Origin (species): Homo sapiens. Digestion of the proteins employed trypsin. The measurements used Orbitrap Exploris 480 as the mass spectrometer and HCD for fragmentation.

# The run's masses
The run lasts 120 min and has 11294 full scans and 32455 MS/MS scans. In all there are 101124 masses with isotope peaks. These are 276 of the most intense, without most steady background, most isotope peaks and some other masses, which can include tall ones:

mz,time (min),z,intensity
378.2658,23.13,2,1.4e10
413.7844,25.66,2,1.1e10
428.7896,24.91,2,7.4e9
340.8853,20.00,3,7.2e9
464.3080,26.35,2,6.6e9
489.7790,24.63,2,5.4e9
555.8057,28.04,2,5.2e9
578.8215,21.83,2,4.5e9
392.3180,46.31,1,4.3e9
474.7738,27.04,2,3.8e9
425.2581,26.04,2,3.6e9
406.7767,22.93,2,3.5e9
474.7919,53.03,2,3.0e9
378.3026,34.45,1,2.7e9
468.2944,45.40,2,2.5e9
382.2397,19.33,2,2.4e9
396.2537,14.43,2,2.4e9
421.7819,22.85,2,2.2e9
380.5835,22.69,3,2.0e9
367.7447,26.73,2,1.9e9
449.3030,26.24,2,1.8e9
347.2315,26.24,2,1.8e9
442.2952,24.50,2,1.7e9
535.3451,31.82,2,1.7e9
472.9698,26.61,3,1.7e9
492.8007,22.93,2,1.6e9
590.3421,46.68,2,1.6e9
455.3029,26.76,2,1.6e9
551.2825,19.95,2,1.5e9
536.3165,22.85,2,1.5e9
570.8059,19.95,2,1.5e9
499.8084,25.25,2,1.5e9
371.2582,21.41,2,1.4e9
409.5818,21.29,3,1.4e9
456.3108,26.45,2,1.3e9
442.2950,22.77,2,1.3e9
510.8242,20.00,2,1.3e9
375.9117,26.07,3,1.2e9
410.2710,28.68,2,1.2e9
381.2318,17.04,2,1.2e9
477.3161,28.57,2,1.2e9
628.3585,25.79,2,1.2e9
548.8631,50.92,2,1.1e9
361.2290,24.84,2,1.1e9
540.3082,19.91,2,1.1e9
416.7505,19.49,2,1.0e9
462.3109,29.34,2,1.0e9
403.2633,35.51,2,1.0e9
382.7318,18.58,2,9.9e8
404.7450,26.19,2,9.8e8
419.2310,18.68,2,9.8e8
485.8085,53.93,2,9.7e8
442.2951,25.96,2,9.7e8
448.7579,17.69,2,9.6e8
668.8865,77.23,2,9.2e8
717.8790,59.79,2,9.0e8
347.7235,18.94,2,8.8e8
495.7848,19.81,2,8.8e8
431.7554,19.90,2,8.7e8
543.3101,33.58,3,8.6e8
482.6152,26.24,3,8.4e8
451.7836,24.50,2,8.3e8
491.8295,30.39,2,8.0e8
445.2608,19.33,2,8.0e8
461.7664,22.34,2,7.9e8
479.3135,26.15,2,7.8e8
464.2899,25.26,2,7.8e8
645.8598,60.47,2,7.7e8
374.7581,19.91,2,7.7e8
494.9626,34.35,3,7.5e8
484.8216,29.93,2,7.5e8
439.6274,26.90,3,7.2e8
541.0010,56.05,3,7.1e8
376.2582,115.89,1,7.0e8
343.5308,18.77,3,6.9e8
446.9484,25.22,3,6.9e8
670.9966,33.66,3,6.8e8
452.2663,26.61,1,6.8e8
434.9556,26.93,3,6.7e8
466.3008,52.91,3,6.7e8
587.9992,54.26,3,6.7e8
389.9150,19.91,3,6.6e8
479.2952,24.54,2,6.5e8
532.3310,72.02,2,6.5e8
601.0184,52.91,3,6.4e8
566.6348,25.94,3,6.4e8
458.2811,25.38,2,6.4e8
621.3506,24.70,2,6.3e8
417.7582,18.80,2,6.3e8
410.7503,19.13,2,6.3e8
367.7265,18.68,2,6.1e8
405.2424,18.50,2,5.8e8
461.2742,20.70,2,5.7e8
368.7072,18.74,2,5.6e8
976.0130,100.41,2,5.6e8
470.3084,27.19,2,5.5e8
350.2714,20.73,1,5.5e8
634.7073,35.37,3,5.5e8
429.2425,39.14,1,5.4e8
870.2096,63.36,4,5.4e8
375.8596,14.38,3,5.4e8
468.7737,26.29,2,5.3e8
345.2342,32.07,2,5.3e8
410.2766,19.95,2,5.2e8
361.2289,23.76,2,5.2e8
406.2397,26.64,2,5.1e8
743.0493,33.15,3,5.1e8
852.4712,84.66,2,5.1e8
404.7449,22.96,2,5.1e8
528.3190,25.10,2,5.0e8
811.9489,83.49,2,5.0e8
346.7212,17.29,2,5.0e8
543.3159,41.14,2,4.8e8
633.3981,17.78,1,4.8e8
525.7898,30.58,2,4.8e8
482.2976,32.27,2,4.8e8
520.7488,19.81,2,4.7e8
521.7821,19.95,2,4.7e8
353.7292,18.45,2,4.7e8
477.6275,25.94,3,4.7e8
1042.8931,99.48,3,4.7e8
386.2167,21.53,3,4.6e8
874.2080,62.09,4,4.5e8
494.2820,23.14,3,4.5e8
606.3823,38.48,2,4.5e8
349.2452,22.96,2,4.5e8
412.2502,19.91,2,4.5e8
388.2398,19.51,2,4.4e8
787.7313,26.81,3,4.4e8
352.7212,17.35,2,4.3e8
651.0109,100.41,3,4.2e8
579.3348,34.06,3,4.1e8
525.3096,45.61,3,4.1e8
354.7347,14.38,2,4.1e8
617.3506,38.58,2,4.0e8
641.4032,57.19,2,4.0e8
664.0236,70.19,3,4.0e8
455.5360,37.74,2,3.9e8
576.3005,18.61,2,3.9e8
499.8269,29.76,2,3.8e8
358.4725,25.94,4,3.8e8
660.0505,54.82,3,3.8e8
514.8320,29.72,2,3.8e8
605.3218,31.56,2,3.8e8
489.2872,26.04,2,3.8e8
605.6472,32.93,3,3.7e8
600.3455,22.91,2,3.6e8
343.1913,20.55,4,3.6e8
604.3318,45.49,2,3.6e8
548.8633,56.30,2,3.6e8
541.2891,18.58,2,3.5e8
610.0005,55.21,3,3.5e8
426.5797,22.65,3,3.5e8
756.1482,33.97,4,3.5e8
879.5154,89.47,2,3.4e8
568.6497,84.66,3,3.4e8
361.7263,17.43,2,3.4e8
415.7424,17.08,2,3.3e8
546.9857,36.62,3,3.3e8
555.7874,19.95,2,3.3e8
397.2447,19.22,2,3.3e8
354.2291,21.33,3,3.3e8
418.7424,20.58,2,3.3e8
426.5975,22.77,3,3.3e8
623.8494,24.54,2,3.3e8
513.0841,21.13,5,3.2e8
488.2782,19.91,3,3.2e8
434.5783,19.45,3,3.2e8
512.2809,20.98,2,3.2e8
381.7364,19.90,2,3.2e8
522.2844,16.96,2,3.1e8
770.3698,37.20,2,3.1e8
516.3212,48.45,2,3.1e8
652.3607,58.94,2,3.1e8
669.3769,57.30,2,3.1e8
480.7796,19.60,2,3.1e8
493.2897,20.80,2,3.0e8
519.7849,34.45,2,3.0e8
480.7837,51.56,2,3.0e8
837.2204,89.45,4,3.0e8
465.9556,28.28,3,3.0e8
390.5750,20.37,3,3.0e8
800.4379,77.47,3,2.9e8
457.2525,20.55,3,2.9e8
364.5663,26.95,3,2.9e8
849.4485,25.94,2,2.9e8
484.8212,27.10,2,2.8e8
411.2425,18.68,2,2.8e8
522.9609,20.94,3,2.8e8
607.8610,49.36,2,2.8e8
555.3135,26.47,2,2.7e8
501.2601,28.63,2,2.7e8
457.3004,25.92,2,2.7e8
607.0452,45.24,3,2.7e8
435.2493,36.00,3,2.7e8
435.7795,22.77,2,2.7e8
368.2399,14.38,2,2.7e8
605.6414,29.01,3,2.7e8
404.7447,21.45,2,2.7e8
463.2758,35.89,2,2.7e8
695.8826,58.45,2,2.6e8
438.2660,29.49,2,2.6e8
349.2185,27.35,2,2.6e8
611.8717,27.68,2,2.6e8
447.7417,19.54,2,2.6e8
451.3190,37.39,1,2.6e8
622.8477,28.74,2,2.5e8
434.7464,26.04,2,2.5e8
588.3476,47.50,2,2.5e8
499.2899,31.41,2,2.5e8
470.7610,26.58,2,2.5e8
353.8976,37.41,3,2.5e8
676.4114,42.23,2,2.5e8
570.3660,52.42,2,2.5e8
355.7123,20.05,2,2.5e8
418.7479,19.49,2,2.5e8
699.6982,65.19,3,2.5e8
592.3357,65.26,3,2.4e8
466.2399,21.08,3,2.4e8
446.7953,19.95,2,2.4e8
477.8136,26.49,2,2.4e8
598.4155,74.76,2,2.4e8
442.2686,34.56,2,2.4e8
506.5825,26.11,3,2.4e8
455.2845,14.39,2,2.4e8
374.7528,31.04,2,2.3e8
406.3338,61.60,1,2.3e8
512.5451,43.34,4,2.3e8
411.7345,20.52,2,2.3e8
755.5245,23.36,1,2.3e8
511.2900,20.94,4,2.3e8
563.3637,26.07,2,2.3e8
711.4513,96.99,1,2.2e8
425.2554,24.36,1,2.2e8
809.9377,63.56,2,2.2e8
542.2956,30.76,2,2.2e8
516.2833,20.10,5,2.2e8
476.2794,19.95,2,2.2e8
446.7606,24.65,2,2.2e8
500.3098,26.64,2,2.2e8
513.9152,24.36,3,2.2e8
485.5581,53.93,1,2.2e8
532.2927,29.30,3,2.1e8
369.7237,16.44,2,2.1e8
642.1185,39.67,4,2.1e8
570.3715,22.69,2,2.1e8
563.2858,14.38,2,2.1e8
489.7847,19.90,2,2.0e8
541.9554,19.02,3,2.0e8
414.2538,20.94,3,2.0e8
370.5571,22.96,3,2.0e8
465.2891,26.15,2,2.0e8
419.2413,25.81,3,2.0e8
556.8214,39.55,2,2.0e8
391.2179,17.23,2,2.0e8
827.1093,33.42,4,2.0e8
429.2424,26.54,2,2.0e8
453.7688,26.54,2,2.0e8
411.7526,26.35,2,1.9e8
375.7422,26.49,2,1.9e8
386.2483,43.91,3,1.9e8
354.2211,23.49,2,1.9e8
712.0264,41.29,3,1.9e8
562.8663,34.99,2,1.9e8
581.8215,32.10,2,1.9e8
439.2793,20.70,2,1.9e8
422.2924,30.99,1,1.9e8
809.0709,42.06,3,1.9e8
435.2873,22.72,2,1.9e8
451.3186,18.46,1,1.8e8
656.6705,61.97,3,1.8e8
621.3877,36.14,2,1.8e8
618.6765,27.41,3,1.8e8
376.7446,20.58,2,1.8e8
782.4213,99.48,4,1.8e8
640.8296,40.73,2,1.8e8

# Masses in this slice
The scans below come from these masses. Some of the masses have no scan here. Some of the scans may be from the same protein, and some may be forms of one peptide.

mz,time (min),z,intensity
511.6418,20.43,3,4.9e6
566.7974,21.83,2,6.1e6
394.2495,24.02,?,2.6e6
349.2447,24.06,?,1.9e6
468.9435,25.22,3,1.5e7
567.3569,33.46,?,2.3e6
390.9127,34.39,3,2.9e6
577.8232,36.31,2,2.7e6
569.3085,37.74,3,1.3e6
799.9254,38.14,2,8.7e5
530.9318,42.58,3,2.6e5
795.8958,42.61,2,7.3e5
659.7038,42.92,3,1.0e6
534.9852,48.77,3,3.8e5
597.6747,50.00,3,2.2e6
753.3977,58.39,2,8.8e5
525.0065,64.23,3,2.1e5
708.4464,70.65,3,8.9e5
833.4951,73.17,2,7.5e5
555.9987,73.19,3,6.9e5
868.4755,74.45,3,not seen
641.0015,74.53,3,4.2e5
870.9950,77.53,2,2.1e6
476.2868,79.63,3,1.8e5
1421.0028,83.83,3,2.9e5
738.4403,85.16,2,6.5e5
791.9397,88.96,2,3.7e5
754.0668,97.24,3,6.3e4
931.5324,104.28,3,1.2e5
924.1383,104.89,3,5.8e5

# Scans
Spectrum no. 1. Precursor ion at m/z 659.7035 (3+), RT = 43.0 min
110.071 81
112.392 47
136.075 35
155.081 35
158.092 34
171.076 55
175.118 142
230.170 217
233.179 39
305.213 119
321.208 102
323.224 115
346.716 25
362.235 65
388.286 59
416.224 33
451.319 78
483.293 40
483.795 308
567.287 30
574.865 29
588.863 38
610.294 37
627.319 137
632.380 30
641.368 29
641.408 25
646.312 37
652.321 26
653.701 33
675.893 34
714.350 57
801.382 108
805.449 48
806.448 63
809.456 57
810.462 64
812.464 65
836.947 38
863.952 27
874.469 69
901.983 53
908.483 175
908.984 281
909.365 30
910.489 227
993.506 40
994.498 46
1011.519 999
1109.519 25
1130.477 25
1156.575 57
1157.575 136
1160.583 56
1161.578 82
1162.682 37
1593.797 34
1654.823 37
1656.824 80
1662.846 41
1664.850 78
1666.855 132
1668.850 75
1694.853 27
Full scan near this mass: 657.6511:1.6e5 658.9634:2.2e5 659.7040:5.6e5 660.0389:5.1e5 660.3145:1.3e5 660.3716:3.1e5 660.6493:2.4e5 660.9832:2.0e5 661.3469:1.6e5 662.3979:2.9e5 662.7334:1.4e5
Sequence: [TMTpro]-GGK[TMTpro]DPLSSPGGPGSR
Match probability: 0.99
Protein: Echinoderm microtubule-associated protein-like 3 (EML3, Q32P44)
Marked peaks: y1 175.118; y4 416.224; y7 627.319; y8 714.350; y9 801.382; y11 1011.519; b1 362.235; b4++ 483.795; b6++ 588.863; b7++ 632.380; b8++ 675.893; y1-NH3 158.092; y7-NH3 610.294; y11-H2O 993.506; y11-NH3 994.498; y12-NH3 1109.519; precursor-H2O+++ 653.701; int PG 155.081; tag ion 305.213

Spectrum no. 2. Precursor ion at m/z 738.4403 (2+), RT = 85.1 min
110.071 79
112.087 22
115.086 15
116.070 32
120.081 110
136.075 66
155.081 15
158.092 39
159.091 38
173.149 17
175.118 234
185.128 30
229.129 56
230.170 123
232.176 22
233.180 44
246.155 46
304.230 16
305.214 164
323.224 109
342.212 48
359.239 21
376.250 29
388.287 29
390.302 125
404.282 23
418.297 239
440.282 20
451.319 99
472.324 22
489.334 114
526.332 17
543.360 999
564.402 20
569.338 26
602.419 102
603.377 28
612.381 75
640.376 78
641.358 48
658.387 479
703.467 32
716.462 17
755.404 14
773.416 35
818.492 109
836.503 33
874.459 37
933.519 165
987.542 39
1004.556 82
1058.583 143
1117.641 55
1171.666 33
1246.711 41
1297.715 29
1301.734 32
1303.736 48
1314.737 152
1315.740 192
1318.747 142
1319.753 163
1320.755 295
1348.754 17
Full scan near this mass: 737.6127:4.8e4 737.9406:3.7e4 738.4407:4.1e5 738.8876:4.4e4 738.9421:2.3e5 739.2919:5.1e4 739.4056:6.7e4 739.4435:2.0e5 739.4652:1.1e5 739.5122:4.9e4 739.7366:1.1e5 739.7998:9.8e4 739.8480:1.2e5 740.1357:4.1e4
Sequence: [TMTpro]-IALTDN[Deamidated]ALIAR
Match probability: 0.99
Protein: Large ribosomal subunit protein uL30 (RPL7, P18124)
Marked peaks: y1 175.118; y2 246.155; y3 359.239; y4 472.324; y5 543.360; y6 658.387; y7 773.416; y8 874.459; y9 987.542; y10 1058.583; b1 418.297; b2 489.334; b3 602.419; b4 703.467; b5 818.492; b6 933.519; b7 1004.556; b8 1117.641; y1-NH3 158.092; y2-NH3 229.129; y3-NH3 342.212; y5-NH3 526.332; y6-NH3 641.358; y7-H2O 755.404; a1 390.302; int AL 185.128; imm R-NH3 112.087; tag ion 305.214

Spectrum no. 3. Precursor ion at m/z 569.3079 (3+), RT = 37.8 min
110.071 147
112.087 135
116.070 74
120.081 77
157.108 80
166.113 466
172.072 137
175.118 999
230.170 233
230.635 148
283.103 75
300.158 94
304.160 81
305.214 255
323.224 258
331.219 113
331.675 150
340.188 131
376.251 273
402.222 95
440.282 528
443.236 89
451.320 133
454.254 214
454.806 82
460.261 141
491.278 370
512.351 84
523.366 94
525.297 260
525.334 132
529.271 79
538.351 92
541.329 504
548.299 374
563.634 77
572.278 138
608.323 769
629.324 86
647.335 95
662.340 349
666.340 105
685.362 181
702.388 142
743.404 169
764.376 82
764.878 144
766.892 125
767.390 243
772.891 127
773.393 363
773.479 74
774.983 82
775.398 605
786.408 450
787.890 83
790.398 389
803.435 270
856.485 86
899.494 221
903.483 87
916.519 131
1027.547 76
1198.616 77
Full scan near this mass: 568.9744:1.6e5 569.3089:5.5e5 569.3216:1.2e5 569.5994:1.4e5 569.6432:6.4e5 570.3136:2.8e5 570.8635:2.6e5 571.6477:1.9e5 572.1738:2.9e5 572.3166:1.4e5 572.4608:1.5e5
Sequence: [TMTpro]-ADGNQLTLEERR
Match probability: 0.99
Protein: CD109 antigen (CD109, Q6YHK3)
Marked peaks: y1 175.118; y2 331.219; y2++ 166.113; y3 460.261; y3++ 230.635; y5 702.388; y6 803.435; y6++ 402.222; y7 916.519; y10++ 608.323; b1 376.251; b2 491.278; b3 548.299; b4 662.340; b5 790.398; b6 903.483; y1-H2O 157.108; y3-NH3 443.236; y4-NH3 572.278; y5-NH3 685.362; y6-NH3 786.408; y7-NH3 899.494; y8-NH3 1027.547; y10-NH3 1198.616; precursor-NH3+++ 563.634; int GN 172.072; imm R-NH3 112.087; tag ion 305.214

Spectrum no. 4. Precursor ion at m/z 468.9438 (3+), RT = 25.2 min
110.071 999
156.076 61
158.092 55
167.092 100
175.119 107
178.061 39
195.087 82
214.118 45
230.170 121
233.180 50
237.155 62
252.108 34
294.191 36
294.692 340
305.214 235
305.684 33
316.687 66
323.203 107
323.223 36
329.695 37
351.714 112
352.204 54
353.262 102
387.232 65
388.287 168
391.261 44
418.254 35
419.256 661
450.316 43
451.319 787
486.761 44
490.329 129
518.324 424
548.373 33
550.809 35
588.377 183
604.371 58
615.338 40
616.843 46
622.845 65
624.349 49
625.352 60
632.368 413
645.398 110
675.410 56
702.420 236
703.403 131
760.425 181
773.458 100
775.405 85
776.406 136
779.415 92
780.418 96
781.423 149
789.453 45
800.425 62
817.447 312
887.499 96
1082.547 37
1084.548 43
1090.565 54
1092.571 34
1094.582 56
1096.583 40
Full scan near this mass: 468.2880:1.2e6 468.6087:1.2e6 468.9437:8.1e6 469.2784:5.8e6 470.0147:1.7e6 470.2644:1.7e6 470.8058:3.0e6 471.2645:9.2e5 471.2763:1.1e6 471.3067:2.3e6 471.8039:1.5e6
Sequence: [TMTpro]-NVNAGGHK[TMTpro]
Match probability: 0.99
Protein: Non-selective voltage-gated ion channel VDAC1 (VDAC1, P21796)
Marked peaks: y1 451.319; y2 588.377; y2++ 294.692; y3 645.398; y3++ 323.203; y4 702.420; y4++ 351.714; y5 773.458; y5++ 387.232; y6 887.499; b1 419.256; b2 518.324; b3 632.368; b4 703.403; b5 760.425; b6 817.447; b3-NH3 615.338; b6-NH3 800.425; a1 391.261; a2 490.329; a3 604.371; a4 675.410; a6 789.453; int GH-CO 167.092; int GH 195.087; int VN 214.118; int GGH 252.108; imm H 110.071; tag ion 305.214

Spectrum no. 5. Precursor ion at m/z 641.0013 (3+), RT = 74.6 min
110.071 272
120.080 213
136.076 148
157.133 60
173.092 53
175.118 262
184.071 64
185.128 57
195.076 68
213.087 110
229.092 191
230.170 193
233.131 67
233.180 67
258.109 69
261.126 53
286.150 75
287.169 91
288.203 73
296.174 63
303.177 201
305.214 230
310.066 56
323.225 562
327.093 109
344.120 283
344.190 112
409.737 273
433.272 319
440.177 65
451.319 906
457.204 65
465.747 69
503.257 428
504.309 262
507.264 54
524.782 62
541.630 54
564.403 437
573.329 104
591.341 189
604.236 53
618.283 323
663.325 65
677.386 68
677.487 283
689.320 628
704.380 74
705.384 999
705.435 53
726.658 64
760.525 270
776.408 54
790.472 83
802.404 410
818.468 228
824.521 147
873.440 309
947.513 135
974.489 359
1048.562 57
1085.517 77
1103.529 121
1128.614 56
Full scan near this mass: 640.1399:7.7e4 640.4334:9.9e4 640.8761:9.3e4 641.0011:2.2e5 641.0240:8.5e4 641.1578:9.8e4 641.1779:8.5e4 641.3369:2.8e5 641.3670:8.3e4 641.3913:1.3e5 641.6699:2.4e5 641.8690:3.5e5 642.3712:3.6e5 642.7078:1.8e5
Sequence: [TMTpro]-QASNLETAIADAEQR
Match probability: 0.99
Protein: Keratin, type II cytoskeletal 71 (KRT71, Q3SY84) (or a close relative), a common contaminant
Marked peaks: y1 175.118; y2 303.177; y4 503.257; y5 618.283; y6 689.320; y7 802.404; y8 873.440; y9 974.489; y10 1103.529; b1 433.272; b2 504.309; b3 591.341; b4 705.384; b5 818.468; b6 947.513; b7 1048.562; y2-NH3 286.150; y10-H2O 1085.517; b3-H2O 573.329; a4 677.386; a5 790.472; int AI-CO 157.133; int TA 173.092; int AI 185.128; int EQ 258.109; tag ion 305.214

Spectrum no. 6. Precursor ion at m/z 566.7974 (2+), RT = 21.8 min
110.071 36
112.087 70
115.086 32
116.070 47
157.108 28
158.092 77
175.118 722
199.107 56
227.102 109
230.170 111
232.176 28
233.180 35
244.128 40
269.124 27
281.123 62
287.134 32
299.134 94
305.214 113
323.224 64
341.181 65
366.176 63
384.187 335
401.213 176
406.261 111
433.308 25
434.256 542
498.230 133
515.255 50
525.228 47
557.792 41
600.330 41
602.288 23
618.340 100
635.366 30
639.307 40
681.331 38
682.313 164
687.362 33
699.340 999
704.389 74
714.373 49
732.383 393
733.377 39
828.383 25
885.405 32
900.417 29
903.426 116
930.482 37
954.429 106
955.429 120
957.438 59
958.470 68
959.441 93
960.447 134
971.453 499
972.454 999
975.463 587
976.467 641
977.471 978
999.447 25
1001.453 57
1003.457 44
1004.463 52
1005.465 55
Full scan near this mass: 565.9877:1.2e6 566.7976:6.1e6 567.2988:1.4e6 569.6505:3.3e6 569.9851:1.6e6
Sequence: [TMTpro]-EPSNPER
Match probability: 0.95
Protein: Eukaryotic translation initiation factor 4B (EIF4B, P23588)
Marked peaks: y1 175.118; y3 401.213; y4 515.255; y5 602.288; y6 699.340; b1 434.256; b3 618.340; b4 732.383; b6 958.470; y1-H2O 157.108; y1-NH3 158.092; y2-NH3 287.134; y3-NH3 384.187; y4-NH3 498.230; y6-H2O 681.331; y6-NH3 682.313; b3-H2O 600.330; b4-H2O 714.373; a1 406.261; a4 704.389; a6 930.482; precursor-H2O++ 557.792; int PE-CO 199.107; int PE 227.102; int PSN-H2O 281.123; int PSN 299.134; int PSNPE 525.228; imm R-NH3 112.087; tag ion 305.214

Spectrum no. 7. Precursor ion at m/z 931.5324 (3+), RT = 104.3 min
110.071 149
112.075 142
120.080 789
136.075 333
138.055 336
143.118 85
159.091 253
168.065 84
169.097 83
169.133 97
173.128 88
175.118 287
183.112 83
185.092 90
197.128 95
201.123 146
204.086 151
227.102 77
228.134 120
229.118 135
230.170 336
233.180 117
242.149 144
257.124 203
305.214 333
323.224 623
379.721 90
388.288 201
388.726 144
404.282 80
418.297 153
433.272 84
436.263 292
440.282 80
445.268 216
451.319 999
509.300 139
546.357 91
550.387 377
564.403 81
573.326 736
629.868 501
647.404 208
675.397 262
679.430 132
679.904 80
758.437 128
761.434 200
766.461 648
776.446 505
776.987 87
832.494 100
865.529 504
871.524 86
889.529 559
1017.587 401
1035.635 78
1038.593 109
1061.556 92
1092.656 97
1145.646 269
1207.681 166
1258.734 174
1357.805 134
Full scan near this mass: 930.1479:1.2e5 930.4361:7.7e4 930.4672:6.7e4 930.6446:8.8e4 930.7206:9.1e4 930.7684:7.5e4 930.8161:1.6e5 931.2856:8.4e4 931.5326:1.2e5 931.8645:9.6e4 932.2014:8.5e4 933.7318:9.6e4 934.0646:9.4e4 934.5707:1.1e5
Sequence: [TMTpro]-QIETLQQLVEVDGGIVSEVK[TMTpro]
Match probability: 0.99
Protein: Angiopoietin-related protein 2 (ANGPTL2, Q9UKU9)
Marked peaks: y1 451.319; y2 550.387; y3 679.430; y4 766.461; y5 865.529; y7 1035.635; y8 1092.656; y9 1207.681; b1 433.272; b2 546.357; b3 675.397; b4 776.446; b5 889.529; b6 1017.587; b7 1145.646; b8 1258.734; b9 1357.805; b4-H2O 758.437; b5-H2O 871.524; a3 647.404; int VE-CO 201.123; int GGI 228.134; int VE 229.118; int LQ 242.149; int QQ 257.124; tag ion 305.214

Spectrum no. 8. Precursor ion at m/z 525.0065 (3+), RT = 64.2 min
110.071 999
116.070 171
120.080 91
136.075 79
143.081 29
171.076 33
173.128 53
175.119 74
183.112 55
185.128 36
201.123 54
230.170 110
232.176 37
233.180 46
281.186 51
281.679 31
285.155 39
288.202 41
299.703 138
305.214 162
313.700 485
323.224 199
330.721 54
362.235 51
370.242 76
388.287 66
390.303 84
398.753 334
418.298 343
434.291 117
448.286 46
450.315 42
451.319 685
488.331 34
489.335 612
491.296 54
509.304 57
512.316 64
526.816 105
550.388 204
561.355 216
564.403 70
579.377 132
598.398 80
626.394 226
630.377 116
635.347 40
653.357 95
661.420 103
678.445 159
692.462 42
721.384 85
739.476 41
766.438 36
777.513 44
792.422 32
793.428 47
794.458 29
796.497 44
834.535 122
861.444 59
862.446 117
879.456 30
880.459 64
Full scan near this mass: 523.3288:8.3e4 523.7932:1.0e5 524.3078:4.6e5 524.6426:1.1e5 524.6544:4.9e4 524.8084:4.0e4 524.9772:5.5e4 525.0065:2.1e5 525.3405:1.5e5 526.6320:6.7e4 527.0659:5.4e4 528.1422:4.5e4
Sequence: [TMTpro]-LAHLGVQVK[TMTpro]
Match probability: 0.99
Protein: Dolichyl-diphosphooligosaccharide--protein glycosyltransferase subunit 1 (RPN1, P04843)
Marked peaks: y1 451.319; y2 550.388; y3 678.445; y4 777.513; y5 834.535; b1 418.298; b2 489.335; b3 626.394; b3++ 313.700; b4 739.476; b4++ 370.242; b5 796.497; b5++ 398.753; b6++ 448.286; b7++ 512.316; y1-NH3 434.291; y3-NH3 661.420; a1 390.303; a3 598.398; int GVQ 285.155; imm H 110.071; tag ion 305.214

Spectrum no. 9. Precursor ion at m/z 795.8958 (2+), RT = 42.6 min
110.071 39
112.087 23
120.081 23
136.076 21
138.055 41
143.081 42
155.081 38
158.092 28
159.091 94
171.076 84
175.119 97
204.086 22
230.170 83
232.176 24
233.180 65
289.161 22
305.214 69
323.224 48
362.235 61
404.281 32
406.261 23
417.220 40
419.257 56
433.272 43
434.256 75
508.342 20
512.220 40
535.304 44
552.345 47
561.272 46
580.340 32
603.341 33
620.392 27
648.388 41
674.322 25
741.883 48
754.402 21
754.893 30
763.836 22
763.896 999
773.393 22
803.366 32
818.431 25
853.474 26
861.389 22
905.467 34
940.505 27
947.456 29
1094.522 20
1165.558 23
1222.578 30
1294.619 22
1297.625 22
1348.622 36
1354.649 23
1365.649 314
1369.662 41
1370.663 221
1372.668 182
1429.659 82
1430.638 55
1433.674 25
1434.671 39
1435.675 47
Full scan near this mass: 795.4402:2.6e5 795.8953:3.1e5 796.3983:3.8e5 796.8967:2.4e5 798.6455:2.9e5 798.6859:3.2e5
Sequence: [TMTpro]-GAFSSVSM[Oxidation]SGGAGR
Match probability: 0.90
Protein: Keratin, type II cytoskeletal 4 (KRT4, P19013) (or a close relative), a common contaminant
Marked peaks: y1 175.119; y5 417.220; b1 362.235; b2 433.272; b3 580.340; b5 754.402; b6 853.474; b7 940.505; y1-NH3 158.092; y8-CH4SO 674.322; y9-CH4SO 773.393; y11-CH4SO 947.456; y12-CH4SO 1094.522; y13-CH4SO 1165.558; a3 552.345; precursor-CH4SO++ 763.896; imm R-NH3 112.087; imm F 120.081; tag ion 305.214

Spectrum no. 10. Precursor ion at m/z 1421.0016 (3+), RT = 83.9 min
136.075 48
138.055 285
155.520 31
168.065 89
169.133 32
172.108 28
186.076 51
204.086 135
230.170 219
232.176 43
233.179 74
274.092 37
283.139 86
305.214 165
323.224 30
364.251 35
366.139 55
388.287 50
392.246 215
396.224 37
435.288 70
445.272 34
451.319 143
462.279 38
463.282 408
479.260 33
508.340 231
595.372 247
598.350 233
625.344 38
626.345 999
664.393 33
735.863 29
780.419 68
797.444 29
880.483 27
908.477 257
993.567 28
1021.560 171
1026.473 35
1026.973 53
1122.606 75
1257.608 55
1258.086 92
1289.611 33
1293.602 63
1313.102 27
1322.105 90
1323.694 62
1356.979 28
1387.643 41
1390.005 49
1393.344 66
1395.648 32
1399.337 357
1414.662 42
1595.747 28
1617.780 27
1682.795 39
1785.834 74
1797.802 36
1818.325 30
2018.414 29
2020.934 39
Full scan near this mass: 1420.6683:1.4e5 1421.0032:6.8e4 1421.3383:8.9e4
Sequence: unassigned

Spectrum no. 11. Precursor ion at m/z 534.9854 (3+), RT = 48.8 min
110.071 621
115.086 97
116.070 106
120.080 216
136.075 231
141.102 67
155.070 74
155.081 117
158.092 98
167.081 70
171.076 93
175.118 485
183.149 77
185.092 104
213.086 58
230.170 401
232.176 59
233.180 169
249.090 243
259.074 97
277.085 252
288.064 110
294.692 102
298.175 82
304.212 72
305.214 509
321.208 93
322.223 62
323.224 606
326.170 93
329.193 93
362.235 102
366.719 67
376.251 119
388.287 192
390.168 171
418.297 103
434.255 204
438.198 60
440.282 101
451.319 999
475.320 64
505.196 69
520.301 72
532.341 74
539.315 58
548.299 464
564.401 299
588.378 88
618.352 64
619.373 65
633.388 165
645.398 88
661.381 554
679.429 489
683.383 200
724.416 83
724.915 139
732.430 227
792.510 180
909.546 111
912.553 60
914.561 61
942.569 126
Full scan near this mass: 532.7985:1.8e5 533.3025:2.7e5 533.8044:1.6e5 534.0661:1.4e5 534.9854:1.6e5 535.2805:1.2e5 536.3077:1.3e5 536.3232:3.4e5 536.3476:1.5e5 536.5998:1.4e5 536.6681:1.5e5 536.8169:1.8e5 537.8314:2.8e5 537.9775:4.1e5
Sequence: [TMTpro]-ENLPISGHK[TMTpro]
Match probability: 0.99
Protein: Filaggrin (FLG, P20930), a common contaminant
Marked peaks: y1 451.319; y2 588.378; y2++ 294.692; y3 645.398; y4 732.430; y4++ 366.719; y6 942.569; b1 434.255; b2 548.299; b3 661.381; a2 520.301; a3 633.388; int PIS 298.175; imm H 110.071; tag ion 305.214

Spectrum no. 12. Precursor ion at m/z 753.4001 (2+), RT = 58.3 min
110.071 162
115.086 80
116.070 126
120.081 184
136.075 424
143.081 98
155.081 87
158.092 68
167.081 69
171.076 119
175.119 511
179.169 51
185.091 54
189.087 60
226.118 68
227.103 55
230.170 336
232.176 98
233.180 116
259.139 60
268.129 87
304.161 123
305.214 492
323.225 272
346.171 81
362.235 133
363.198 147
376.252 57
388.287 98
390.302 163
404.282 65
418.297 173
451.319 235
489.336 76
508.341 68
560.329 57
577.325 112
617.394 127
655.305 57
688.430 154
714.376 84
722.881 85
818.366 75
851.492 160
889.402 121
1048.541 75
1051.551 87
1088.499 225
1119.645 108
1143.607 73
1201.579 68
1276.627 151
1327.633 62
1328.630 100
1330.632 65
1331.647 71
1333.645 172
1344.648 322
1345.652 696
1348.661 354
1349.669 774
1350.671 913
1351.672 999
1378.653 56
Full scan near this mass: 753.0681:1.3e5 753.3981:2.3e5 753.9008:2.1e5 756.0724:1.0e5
Sequence: [TMTpro]-LAQAYYESTR
Match probability: 0.99
Protein: Filaggrin (FLG, P20930), a common contaminant
Marked peaks: y1 175.119; y3 363.198; y5 655.305; y6 818.366; y7 889.402; y9 1088.499; b1 418.297; b2 489.336; b3 617.394; b4 688.430; b5 851.492; b7 1143.607; y1-NH3 158.092; y2-NH3 259.139; y3-NH3 346.171; a1 390.302; imm Y 136.075; tag ion 305.214

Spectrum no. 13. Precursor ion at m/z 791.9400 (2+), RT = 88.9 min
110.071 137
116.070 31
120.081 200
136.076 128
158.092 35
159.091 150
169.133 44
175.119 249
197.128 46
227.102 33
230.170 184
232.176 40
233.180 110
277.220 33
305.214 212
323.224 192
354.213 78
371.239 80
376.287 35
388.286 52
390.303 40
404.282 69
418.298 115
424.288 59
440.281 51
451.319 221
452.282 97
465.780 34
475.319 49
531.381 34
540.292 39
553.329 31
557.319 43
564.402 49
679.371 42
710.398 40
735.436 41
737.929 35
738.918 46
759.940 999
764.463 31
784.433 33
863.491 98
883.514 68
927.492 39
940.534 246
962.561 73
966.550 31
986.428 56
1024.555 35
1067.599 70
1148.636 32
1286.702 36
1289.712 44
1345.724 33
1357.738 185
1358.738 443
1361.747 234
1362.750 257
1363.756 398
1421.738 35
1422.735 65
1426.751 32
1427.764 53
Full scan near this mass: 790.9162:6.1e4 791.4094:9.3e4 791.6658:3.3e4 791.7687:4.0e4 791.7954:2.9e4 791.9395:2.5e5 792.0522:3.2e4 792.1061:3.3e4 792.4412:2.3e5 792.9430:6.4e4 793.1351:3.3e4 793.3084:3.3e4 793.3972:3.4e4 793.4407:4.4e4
Sequence: [TMTpro]-FTM[Oxidation]VQVWPVR
Match probability: 0.99
Protein: V-type proton ATPase catalytic subunit A (ATP6V1A, P38606)
Marked peaks: y1 175.119; y3 371.239; y4 557.319; y7 883.514; b1 452.282; b2 553.329; b5 927.492; y1-NH3 158.092; y3-NH3 354.213; y4-NH3 540.292; y8-CH4SO 966.550; y9-CH4SO 1067.599; b4-CH4SO 735.436; b5-CH4SO 863.491; b6-CH4SO 962.561; b7-CH4SO 1148.636; a1 424.288; precursor-CH4SO++ 759.940; imm F 120.081; imm W 159.091; tag ion 305.214

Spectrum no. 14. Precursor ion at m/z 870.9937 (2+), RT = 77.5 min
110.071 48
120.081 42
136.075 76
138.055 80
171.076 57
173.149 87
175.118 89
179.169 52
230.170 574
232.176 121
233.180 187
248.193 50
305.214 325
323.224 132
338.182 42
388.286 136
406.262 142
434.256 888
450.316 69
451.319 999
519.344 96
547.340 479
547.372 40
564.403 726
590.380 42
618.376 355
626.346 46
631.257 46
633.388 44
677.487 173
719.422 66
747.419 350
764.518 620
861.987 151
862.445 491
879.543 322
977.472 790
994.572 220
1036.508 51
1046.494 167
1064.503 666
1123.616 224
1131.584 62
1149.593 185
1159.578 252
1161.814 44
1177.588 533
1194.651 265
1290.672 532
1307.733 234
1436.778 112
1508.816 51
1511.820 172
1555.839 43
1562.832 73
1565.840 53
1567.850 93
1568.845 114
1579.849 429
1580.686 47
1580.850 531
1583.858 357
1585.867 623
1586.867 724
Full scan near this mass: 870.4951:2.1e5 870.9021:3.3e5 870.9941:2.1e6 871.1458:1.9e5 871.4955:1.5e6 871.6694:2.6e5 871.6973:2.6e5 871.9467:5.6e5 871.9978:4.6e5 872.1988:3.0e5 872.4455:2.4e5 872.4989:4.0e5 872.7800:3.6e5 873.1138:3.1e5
Sequence: [TMTpro]-ELAEDDSILK[TMTpro]
Match probability: 0.99
Protein: ATP synthase F(0) complex subunit e, mitochondrial (ATP5ME, P56385)
Marked peaks: y1 451.319; y2 564.403; y3 677.487; y4 764.518; y5 879.543; y6 994.572; y7 1123.616; y8 1194.651; y9 1307.733; b1 434.256; b2 547.340; b3 618.376; b4 747.419; b5 862.445; b6 977.472; b7 1064.503; b8 1177.588; b9 1290.672; y2-NH3 547.372; b7-H2O 1046.494; b8-H2O 1159.578; a1 406.262; a2 519.344; a3 590.380; a4 719.422; a7 1036.508; a8 1149.593; precursor-H2O++ 861.987; tag ion 305.214

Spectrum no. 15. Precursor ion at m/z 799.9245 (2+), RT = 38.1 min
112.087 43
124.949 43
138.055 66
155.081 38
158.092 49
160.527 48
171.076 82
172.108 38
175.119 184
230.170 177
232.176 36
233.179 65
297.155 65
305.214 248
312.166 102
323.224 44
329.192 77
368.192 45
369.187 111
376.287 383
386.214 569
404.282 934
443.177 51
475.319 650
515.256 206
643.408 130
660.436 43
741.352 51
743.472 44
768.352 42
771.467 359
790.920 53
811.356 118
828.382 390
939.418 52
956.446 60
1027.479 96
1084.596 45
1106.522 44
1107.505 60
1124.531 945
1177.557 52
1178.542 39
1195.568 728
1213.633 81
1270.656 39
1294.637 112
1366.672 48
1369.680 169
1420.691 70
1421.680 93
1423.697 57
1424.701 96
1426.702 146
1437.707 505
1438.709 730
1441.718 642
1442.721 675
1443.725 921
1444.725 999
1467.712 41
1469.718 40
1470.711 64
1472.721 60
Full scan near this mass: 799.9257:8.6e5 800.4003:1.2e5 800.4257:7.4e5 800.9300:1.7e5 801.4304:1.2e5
Sequence: [TMTpro]-VAPAQPSEEGPGR
Match probability: 0.99
Protein: Eukaryotic translation initiation factor 4B (EIF4B, P23588)
Marked peaks: y1 175.119; y3 329.192; y4 386.214; y5 515.256; y8 828.382; y9 956.446; y10 1027.479; y11 1124.531; y12 1195.568; b1 404.282; b2 475.319; b4 643.408; b5 771.467; b8 1084.596; b9 1213.633; b10 1270.656; y1-NH3 158.092; y3-NH3 312.166; y4-NH3 369.187; y8-NH3 811.356; y9-NH3 939.418; y11-H2O 1106.522; y11-NH3 1107.505; y12-H2O 1177.557; y12-NH3 1178.542; a1 376.287; a5 743.472; precursor-H2O++ 790.920; int GP 155.081; int PAQ 297.155; int APAQ 368.192; int PSEE 443.177; imm R-NH3 112.087; tag ion 305.214

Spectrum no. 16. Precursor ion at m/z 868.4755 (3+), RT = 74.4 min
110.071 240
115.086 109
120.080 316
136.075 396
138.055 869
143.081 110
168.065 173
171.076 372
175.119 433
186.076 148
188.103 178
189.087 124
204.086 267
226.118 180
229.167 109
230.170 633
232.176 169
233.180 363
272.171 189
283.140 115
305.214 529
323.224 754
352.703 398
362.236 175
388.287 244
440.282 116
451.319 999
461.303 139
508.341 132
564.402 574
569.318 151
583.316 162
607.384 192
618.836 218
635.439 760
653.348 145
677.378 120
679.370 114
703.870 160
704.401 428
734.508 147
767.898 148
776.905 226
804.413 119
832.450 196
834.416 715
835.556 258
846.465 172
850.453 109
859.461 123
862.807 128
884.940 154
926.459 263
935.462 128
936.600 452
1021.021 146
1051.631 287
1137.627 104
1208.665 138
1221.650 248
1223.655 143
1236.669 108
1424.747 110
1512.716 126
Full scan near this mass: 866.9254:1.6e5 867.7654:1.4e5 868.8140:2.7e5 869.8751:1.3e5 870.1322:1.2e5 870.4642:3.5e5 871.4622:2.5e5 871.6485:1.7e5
Sequence: [TMTpro]-QRN[Deamidated]SLGGFASTQDTTVALK[TMTpro]
Match probability: 0.95
Other candidates: [TMTpro]-Q[Deamidated]RNSLGGFASTQDTTVALK[TMTpro], 0.05
Protein: CD109 antigen (CD109, Q6YHK3)
Marked peaks (top candidate): y1 451.319; y2 564.402; y3 635.439; y4 734.508; y5 835.556; y6 936.600; y7 1051.631; y14++ 850.453; b3 704.401; b3++ 352.703; b8++ 583.316; b9 1236.669; b9++ 618.836; b11 1424.747; b12++ 776.905; b13++ 834.416; b14++ 884.940; b15++ 935.462; b10-H2O++ 653.348; b11-H2O++ 703.870; b12-H2O++ 767.898; b15-H2O++ 926.459; a9 1208.665; precursor-NH3+++ 862.807; int ST-H2O 171.076; int ST 189.087; imm F 120.080; tag ion 305.214

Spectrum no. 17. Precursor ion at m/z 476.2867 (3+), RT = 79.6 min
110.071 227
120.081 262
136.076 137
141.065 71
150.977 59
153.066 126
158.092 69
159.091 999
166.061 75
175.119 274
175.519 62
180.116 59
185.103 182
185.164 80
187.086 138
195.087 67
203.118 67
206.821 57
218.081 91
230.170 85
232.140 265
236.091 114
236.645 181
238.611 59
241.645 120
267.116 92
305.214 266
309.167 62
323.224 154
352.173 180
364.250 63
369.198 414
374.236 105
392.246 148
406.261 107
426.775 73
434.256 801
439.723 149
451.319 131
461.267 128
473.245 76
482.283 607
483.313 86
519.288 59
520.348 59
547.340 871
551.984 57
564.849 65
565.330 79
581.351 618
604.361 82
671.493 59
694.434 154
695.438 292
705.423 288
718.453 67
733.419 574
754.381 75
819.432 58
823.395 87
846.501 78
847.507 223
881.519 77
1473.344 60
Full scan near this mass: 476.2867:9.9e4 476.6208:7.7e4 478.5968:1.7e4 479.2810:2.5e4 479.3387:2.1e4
Sequence: [TMTpro]-ELWLVIHGR
Match probability: 0.99
Protein: Cytochrome b5 type B (CYB5B, O43169)
Marked peaks: y1 175.119; y2 232.140; y3 369.198; y3++ 185.103; y4 482.283; y4++ 241.645; y5 581.351; y6 694.434; b1 434.256; b2 547.340; b3 733.419; b4 846.501; y1-NH3 158.092; y3-NH3 352.173; a1 406.261; a3 705.423; int HG 195.087; imm H 110.071; imm W 159.091; tag ion 305.214

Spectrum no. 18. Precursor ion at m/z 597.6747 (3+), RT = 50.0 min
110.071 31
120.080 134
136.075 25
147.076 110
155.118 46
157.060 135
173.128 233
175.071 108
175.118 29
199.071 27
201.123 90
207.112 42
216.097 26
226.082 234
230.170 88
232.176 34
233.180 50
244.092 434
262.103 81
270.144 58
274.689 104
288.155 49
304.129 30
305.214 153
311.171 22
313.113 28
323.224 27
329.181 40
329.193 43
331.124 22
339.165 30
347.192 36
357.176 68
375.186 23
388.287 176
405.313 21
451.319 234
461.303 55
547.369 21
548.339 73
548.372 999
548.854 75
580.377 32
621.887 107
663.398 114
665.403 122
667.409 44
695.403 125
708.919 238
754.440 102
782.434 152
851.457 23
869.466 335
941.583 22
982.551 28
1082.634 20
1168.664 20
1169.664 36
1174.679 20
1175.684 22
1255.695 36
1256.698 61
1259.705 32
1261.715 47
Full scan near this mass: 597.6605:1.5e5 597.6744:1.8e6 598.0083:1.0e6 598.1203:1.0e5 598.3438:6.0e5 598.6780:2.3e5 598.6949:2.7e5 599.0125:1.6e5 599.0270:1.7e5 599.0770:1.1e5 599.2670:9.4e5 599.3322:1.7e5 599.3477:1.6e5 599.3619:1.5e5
Sequence: SSSISSFK[TMTpro]DPK[TMTpro]
Match probability: 0.99
Protein: Plastin-2 (LCP1, P13796)
Marked peaks: y1 451.319; y2 548.372; y2++ 274.689; y3 663.398; y5++ 621.887; y6++ 665.403; y7++ 708.919; b2 175.071; b3 262.103; b4 375.186; b2-H2O 157.060; b3-H2O 244.092; b4-H2O 357.176; a2 147.076; a4 347.192; int SI-CO 173.128; int SI 201.123; int SSI-H2O 270.144; int SSI 288.155; int FK[TMTpro] 580.377; int SFK[TMTpro] 667.409; int FK[TMTpro]D 695.403; int SSFK[TMTpro] 754.440; int SFK[TMTpro]D 782.434; imm F 120.080; tag ion 305.214

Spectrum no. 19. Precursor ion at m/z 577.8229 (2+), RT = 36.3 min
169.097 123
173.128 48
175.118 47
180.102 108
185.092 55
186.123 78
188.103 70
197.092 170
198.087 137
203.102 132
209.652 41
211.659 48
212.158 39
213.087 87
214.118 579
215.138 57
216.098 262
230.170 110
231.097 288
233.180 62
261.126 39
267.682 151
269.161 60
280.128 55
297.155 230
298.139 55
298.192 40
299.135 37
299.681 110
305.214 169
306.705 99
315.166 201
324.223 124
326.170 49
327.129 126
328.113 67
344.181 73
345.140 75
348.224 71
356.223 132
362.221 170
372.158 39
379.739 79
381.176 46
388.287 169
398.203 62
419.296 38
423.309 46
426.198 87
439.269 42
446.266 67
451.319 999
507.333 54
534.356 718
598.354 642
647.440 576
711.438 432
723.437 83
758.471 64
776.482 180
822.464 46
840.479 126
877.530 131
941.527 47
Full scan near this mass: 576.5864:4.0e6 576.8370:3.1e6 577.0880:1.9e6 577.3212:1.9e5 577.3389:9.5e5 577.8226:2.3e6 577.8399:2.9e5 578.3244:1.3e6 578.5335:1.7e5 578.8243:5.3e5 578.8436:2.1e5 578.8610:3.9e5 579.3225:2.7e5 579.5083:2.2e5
Sequence: VNTELM[Oxidation]K[TMTpro]
Match probability: 0.99
Protein: Tripeptidyl-peptidase 1 (TPP1, O14773)
Marked peaks: y1 451.319; y2 598.354; y3 711.438; y4 840.479; y5 941.527; b2 214.118; b3 315.166; y2-CH4SO 534.356; y3-CH4SO 647.440; y4-CH4SO 776.482; y4-H2O 822.464; y5-CH4SO 877.530; b2-NH3 197.092; b3-H2O 297.155; b3-NH3 298.139; b4-H2O 426.198; a2 186.123; int TEL-H2O 326.170; int NTE-H2O 327.129; int TEL 344.181; int NTE 345.140; tag ion 305.214

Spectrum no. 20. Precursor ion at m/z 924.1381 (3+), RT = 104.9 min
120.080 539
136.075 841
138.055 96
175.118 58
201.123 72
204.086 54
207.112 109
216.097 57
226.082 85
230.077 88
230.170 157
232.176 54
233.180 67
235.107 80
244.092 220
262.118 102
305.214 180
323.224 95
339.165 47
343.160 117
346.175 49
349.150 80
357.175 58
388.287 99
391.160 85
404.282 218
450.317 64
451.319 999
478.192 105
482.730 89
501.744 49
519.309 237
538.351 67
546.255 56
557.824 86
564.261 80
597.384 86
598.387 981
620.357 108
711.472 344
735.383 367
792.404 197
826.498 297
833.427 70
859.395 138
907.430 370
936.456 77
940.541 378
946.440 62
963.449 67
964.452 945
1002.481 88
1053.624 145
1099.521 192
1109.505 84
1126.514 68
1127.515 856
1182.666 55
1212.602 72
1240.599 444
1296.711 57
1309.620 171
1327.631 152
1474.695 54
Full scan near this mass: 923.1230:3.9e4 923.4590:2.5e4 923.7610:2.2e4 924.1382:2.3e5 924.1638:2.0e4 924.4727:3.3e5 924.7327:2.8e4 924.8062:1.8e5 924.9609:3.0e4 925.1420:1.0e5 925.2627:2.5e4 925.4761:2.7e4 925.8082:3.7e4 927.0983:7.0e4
Sequence: [TMTpro]-VDTDGN[Deamidated]GYISFNELNDLFK[TMTpro]
Match probability: 0.99
Protein: Plastin-2 (LCP1, P13796)
Marked peaks: y1 451.319; y2 598.387; y3 711.472; y4 826.498; y5 940.541; y6 1053.624; y7 1182.666; y8 1296.711; b1 404.282; b2 519.309; b3 620.357; b4 735.383; b5 792.404; b6 907.430; b7 964.452; b8 1127.515; b9 1240.599; b10 1327.631; b11 1474.695; b7-H2O 946.440; b8-H2O 1109.505; b10-H2O 1309.620; a7 936.456; a8 1099.521; a9 1212.602; int IS 201.123; int SF-CO 207.112; int NE-CO 216.097; int NE-H2O 226.082; int ND 230.077; int SF 235.107; int NE 244.092; int FN 262.118; int NEL-H2O 339.165; int LND 343.160; int SFN 349.150; int NEL 357.175; int FNE 391.160; int SFNE 478.192; imm F 120.080; imm Y 136.075; tag ion 305.214

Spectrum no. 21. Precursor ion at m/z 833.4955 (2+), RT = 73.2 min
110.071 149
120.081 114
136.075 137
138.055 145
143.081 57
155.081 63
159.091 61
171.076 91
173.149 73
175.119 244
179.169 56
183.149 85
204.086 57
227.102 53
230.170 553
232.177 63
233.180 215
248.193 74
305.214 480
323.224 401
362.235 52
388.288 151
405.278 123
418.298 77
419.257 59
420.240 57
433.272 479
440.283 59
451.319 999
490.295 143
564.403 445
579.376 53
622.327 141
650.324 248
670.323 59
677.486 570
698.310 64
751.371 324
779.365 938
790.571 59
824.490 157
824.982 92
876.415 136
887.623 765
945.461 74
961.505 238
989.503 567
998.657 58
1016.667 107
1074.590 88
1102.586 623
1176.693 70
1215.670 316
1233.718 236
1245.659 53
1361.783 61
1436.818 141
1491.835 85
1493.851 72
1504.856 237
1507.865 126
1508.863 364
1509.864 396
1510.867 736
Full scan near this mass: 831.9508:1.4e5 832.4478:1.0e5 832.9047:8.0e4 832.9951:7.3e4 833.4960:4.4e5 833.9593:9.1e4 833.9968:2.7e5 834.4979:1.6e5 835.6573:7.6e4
Sequence: [TMTpro]-QGC[Carbamidomethyl]EPILIK[TMTpro]
Match probability: 0.99
Protein: Secreted frizzled-related protein 3 (FRZB, Q92765)
Marked peaks: y1 451.319; y2 564.403; y3 677.486; y4 790.571; y5 887.623; y6 1016.667; y7 1176.693; y8 1233.718; b1 433.272; b2 490.295; b3 650.324; b4 779.365; b5 876.415; b6 989.503; b7 1102.586; b8 1215.670; y6-H2O 998.657; a1 405.278; a3 622.327; a4 751.371; a6 961.505; a7 1074.590; precursor-H2O++ 824.490; precursor-NH3++ 824.982; int EP 227.102; tag ion 305.214

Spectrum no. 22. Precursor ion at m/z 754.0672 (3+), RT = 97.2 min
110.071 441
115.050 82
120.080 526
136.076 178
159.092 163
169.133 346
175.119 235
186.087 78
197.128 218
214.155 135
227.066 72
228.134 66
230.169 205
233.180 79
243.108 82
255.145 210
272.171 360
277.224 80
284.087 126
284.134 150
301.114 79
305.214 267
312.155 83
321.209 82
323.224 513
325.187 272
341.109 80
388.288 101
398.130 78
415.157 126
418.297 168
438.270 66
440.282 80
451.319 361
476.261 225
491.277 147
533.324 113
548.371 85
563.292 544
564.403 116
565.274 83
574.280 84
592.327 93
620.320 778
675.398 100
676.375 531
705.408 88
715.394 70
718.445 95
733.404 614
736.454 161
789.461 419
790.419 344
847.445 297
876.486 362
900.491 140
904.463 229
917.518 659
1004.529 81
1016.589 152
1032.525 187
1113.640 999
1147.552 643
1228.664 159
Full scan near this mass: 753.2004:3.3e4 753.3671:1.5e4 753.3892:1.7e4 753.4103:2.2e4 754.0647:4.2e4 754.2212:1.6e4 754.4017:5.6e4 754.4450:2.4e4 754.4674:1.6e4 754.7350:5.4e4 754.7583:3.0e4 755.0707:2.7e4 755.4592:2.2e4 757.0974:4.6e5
Sequence: [TMTpro]-GEELGGGQDPVQLLSGFPR
Match probability: 0.99
Protein: UBX domain-containing protein 1 (UBXN1, Q04323)
Marked peaks: y1 175.119; y2 272.171; y4 476.261; y5 563.292; y6 676.375; y7 789.461; y8 917.518; y9 1016.589; y10 1113.640; y11 1228.664; b2 491.277; b3 620.320; b4 733.404; b5 790.419; b6 847.445; b7 904.463; b8 1032.525; b9 1147.552; y2-NH3 255.145; y8-NH3 900.491; b4-H2O 715.394; a3 592.327; a4 705.408; a8 1004.529; int GG 115.050; int PV-CO 169.133; int GQ 186.087; int PV 197.128; int VQ 228.134; int GGQ 243.108; int GQD 301.114; int DPV 312.155; int PVQ 325.187; int PVQL 438.270; imm F 120.080; tag ion 305.214

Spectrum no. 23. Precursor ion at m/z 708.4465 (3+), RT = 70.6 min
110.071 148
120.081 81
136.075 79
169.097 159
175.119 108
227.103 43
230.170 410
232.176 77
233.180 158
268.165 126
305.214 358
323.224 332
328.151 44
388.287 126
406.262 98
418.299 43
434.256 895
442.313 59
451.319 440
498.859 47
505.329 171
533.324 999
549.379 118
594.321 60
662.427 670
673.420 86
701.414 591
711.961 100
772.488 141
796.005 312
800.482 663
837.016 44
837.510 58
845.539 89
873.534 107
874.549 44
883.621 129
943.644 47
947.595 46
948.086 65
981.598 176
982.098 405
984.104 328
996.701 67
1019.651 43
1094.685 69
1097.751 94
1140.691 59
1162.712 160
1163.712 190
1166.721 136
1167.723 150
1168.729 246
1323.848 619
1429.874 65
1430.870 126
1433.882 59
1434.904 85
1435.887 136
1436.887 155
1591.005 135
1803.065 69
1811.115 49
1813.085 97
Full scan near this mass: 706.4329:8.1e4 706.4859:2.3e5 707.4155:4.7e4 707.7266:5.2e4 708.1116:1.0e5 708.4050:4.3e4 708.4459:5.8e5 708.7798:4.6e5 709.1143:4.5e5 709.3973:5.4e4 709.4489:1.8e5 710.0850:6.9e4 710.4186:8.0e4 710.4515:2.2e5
Sequence: [TMTpro]-EVPAVPETLK[TMTpro]K[TMTpro]
Match probability: 0.99
Protein: Large ribosomal subunit protein uL30 (RPL7, P18124)
Marked peaks: y1 451.319; y2 883.621; y2++ 442.313; y3 996.701; y3++ 498.859; y4 1097.751; y4++ 549.379; y6 1323.848; y6++ 662.427; y7++ 711.961; y9 1591.005; y9++ 796.005; y10++ 845.539; b1 434.256; b2 533.324; b4 701.414; b5 800.482; b10++ 837.016; a1 406.262; a2 505.329; a4 673.420; a5 772.488; int PA 169.097; int PE 227.103; int VPA 268.165; int PET 328.151; int PETLK[TMTpro] 873.534; tag ion 305.214

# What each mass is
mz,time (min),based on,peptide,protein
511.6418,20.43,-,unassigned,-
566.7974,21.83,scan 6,[TMTpro]-EPSNPER,EIF4B
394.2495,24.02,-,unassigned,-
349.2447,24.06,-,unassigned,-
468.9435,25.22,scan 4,[TMTpro]-NVNAGGHK[TMTpro],VDAC1
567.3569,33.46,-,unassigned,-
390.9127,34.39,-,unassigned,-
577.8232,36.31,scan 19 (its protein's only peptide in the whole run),VNTELM[Oxidation]K[TMTpro],TPP1 (rests on one peptide)
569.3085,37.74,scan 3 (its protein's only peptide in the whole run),[TMTpro]-ADGNQLTLEERR,CD109 (rests on one peptide)
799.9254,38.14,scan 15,[TMTpro]-VAPAQPSEEGPGR,EIF4B
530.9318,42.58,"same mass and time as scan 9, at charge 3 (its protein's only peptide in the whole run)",[TMTpro]-GAFSSVSM[Oxidation]SGGAGR,"KRT4 (or a close relative), a contaminant (rests on one peptide)"
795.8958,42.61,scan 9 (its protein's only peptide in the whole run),[TMTpro]-GAFSSVSM[Oxidation]SGGAGR,"KRT4 (or a close relative), a contaminant (rests on one peptide)"
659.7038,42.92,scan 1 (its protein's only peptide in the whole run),[TMTpro]-GGK[TMTpro]DPLSSPGGPGSR,EML3 (rests on one peptide)
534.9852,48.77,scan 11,[TMTpro]-ENLPISGHK[TMTpro],"FLG, a contaminant"
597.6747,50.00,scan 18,SSSISSFK[TMTpro]DPK[TMTpro],LCP1
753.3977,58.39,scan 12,[TMTpro]-LAQAYYESTR,"FLG, a contaminant"
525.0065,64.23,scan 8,[TMTpro]-LAHLGVQVK[TMTpro],RPN1
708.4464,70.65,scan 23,[TMTpro]-EVPAVPETLK[TMTpro]K[TMTpro],RPL7
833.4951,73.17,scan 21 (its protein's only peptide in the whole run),[TMTpro]-QGC[Carbamidomethyl]EPILIK[TMTpro],FRZB (rests on one peptide)
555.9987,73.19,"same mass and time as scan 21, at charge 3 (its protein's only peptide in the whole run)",[TMTpro]-QGC[Carbamidomethyl]EPILIK[TMTpro],FRZB (rests on one peptide)
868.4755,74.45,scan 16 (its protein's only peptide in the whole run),[TMTpro]-QRN[Deamidated]SLGGFASTQDTTVALK[TMTpro] (site uncertain),CD109 (rests on one peptide)
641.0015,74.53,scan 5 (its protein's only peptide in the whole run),[TMTpro]-QASNLETAIADAEQR,"KRT71 (or a close relative), a contaminant (rests on one peptide)"
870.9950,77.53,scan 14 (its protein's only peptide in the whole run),[TMTpro]-ELAEDDSILK[TMTpro],ATP5ME (rests on one peptide)
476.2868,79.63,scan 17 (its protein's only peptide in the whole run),[TMTpro]-ELWLVIHGR,CYB5B (rests on one peptide)
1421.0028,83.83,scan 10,unassigned,-
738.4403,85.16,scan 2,[TMTpro]-IALTDN[Deamidated]ALIAR,RPL7
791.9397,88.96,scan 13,[TMTpro]-FTM[Oxidation]VQVWPVR,ATP6V1A
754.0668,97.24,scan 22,[TMTpro]-GEELGGGQDPVQLLSGFPR,UBXN1
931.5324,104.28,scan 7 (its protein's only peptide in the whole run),[TMTpro]-QIETLQQLVEVDGGIVSEVK[TMTpro],ANGPTL2 (rests on one peptide)
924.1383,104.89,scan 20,[TMTpro]-VDTDGN[Deamidated]GYISFNELNDLFK[TMTpro],LCP1

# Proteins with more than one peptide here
- Scans 2 and 23: 2 peptides of Large ribosomal subunit protein uL30 (RPL7, P18124). These scans cover residues 10-20 and 167-177 of its 248 residues.
- Scans 3 and 16: 2 peptides of CD109 antigen (CD109, Q6YHK3). These scans cover residues 375-386 and 1171-1189 of its 1445 residues.
- Scans 6 and 15: 2 peptides of Eukaryotic translation initiation factor 4B (EIF4B, P23588). These scans cover residues 129-135 and 512-524 of its 611 residues.
- Scans 11 and 12: 2 peptides of Filaggrin (FLG, P20930), a common contaminant. These scans cover residues 81-90 and 92-100 of its 4061 residues.
- Scans 18 and 20: 2 peptides of Plastin-2 (LCP1, P13796). These scans cover residues 21-39 and 535-545 of its 627 residues.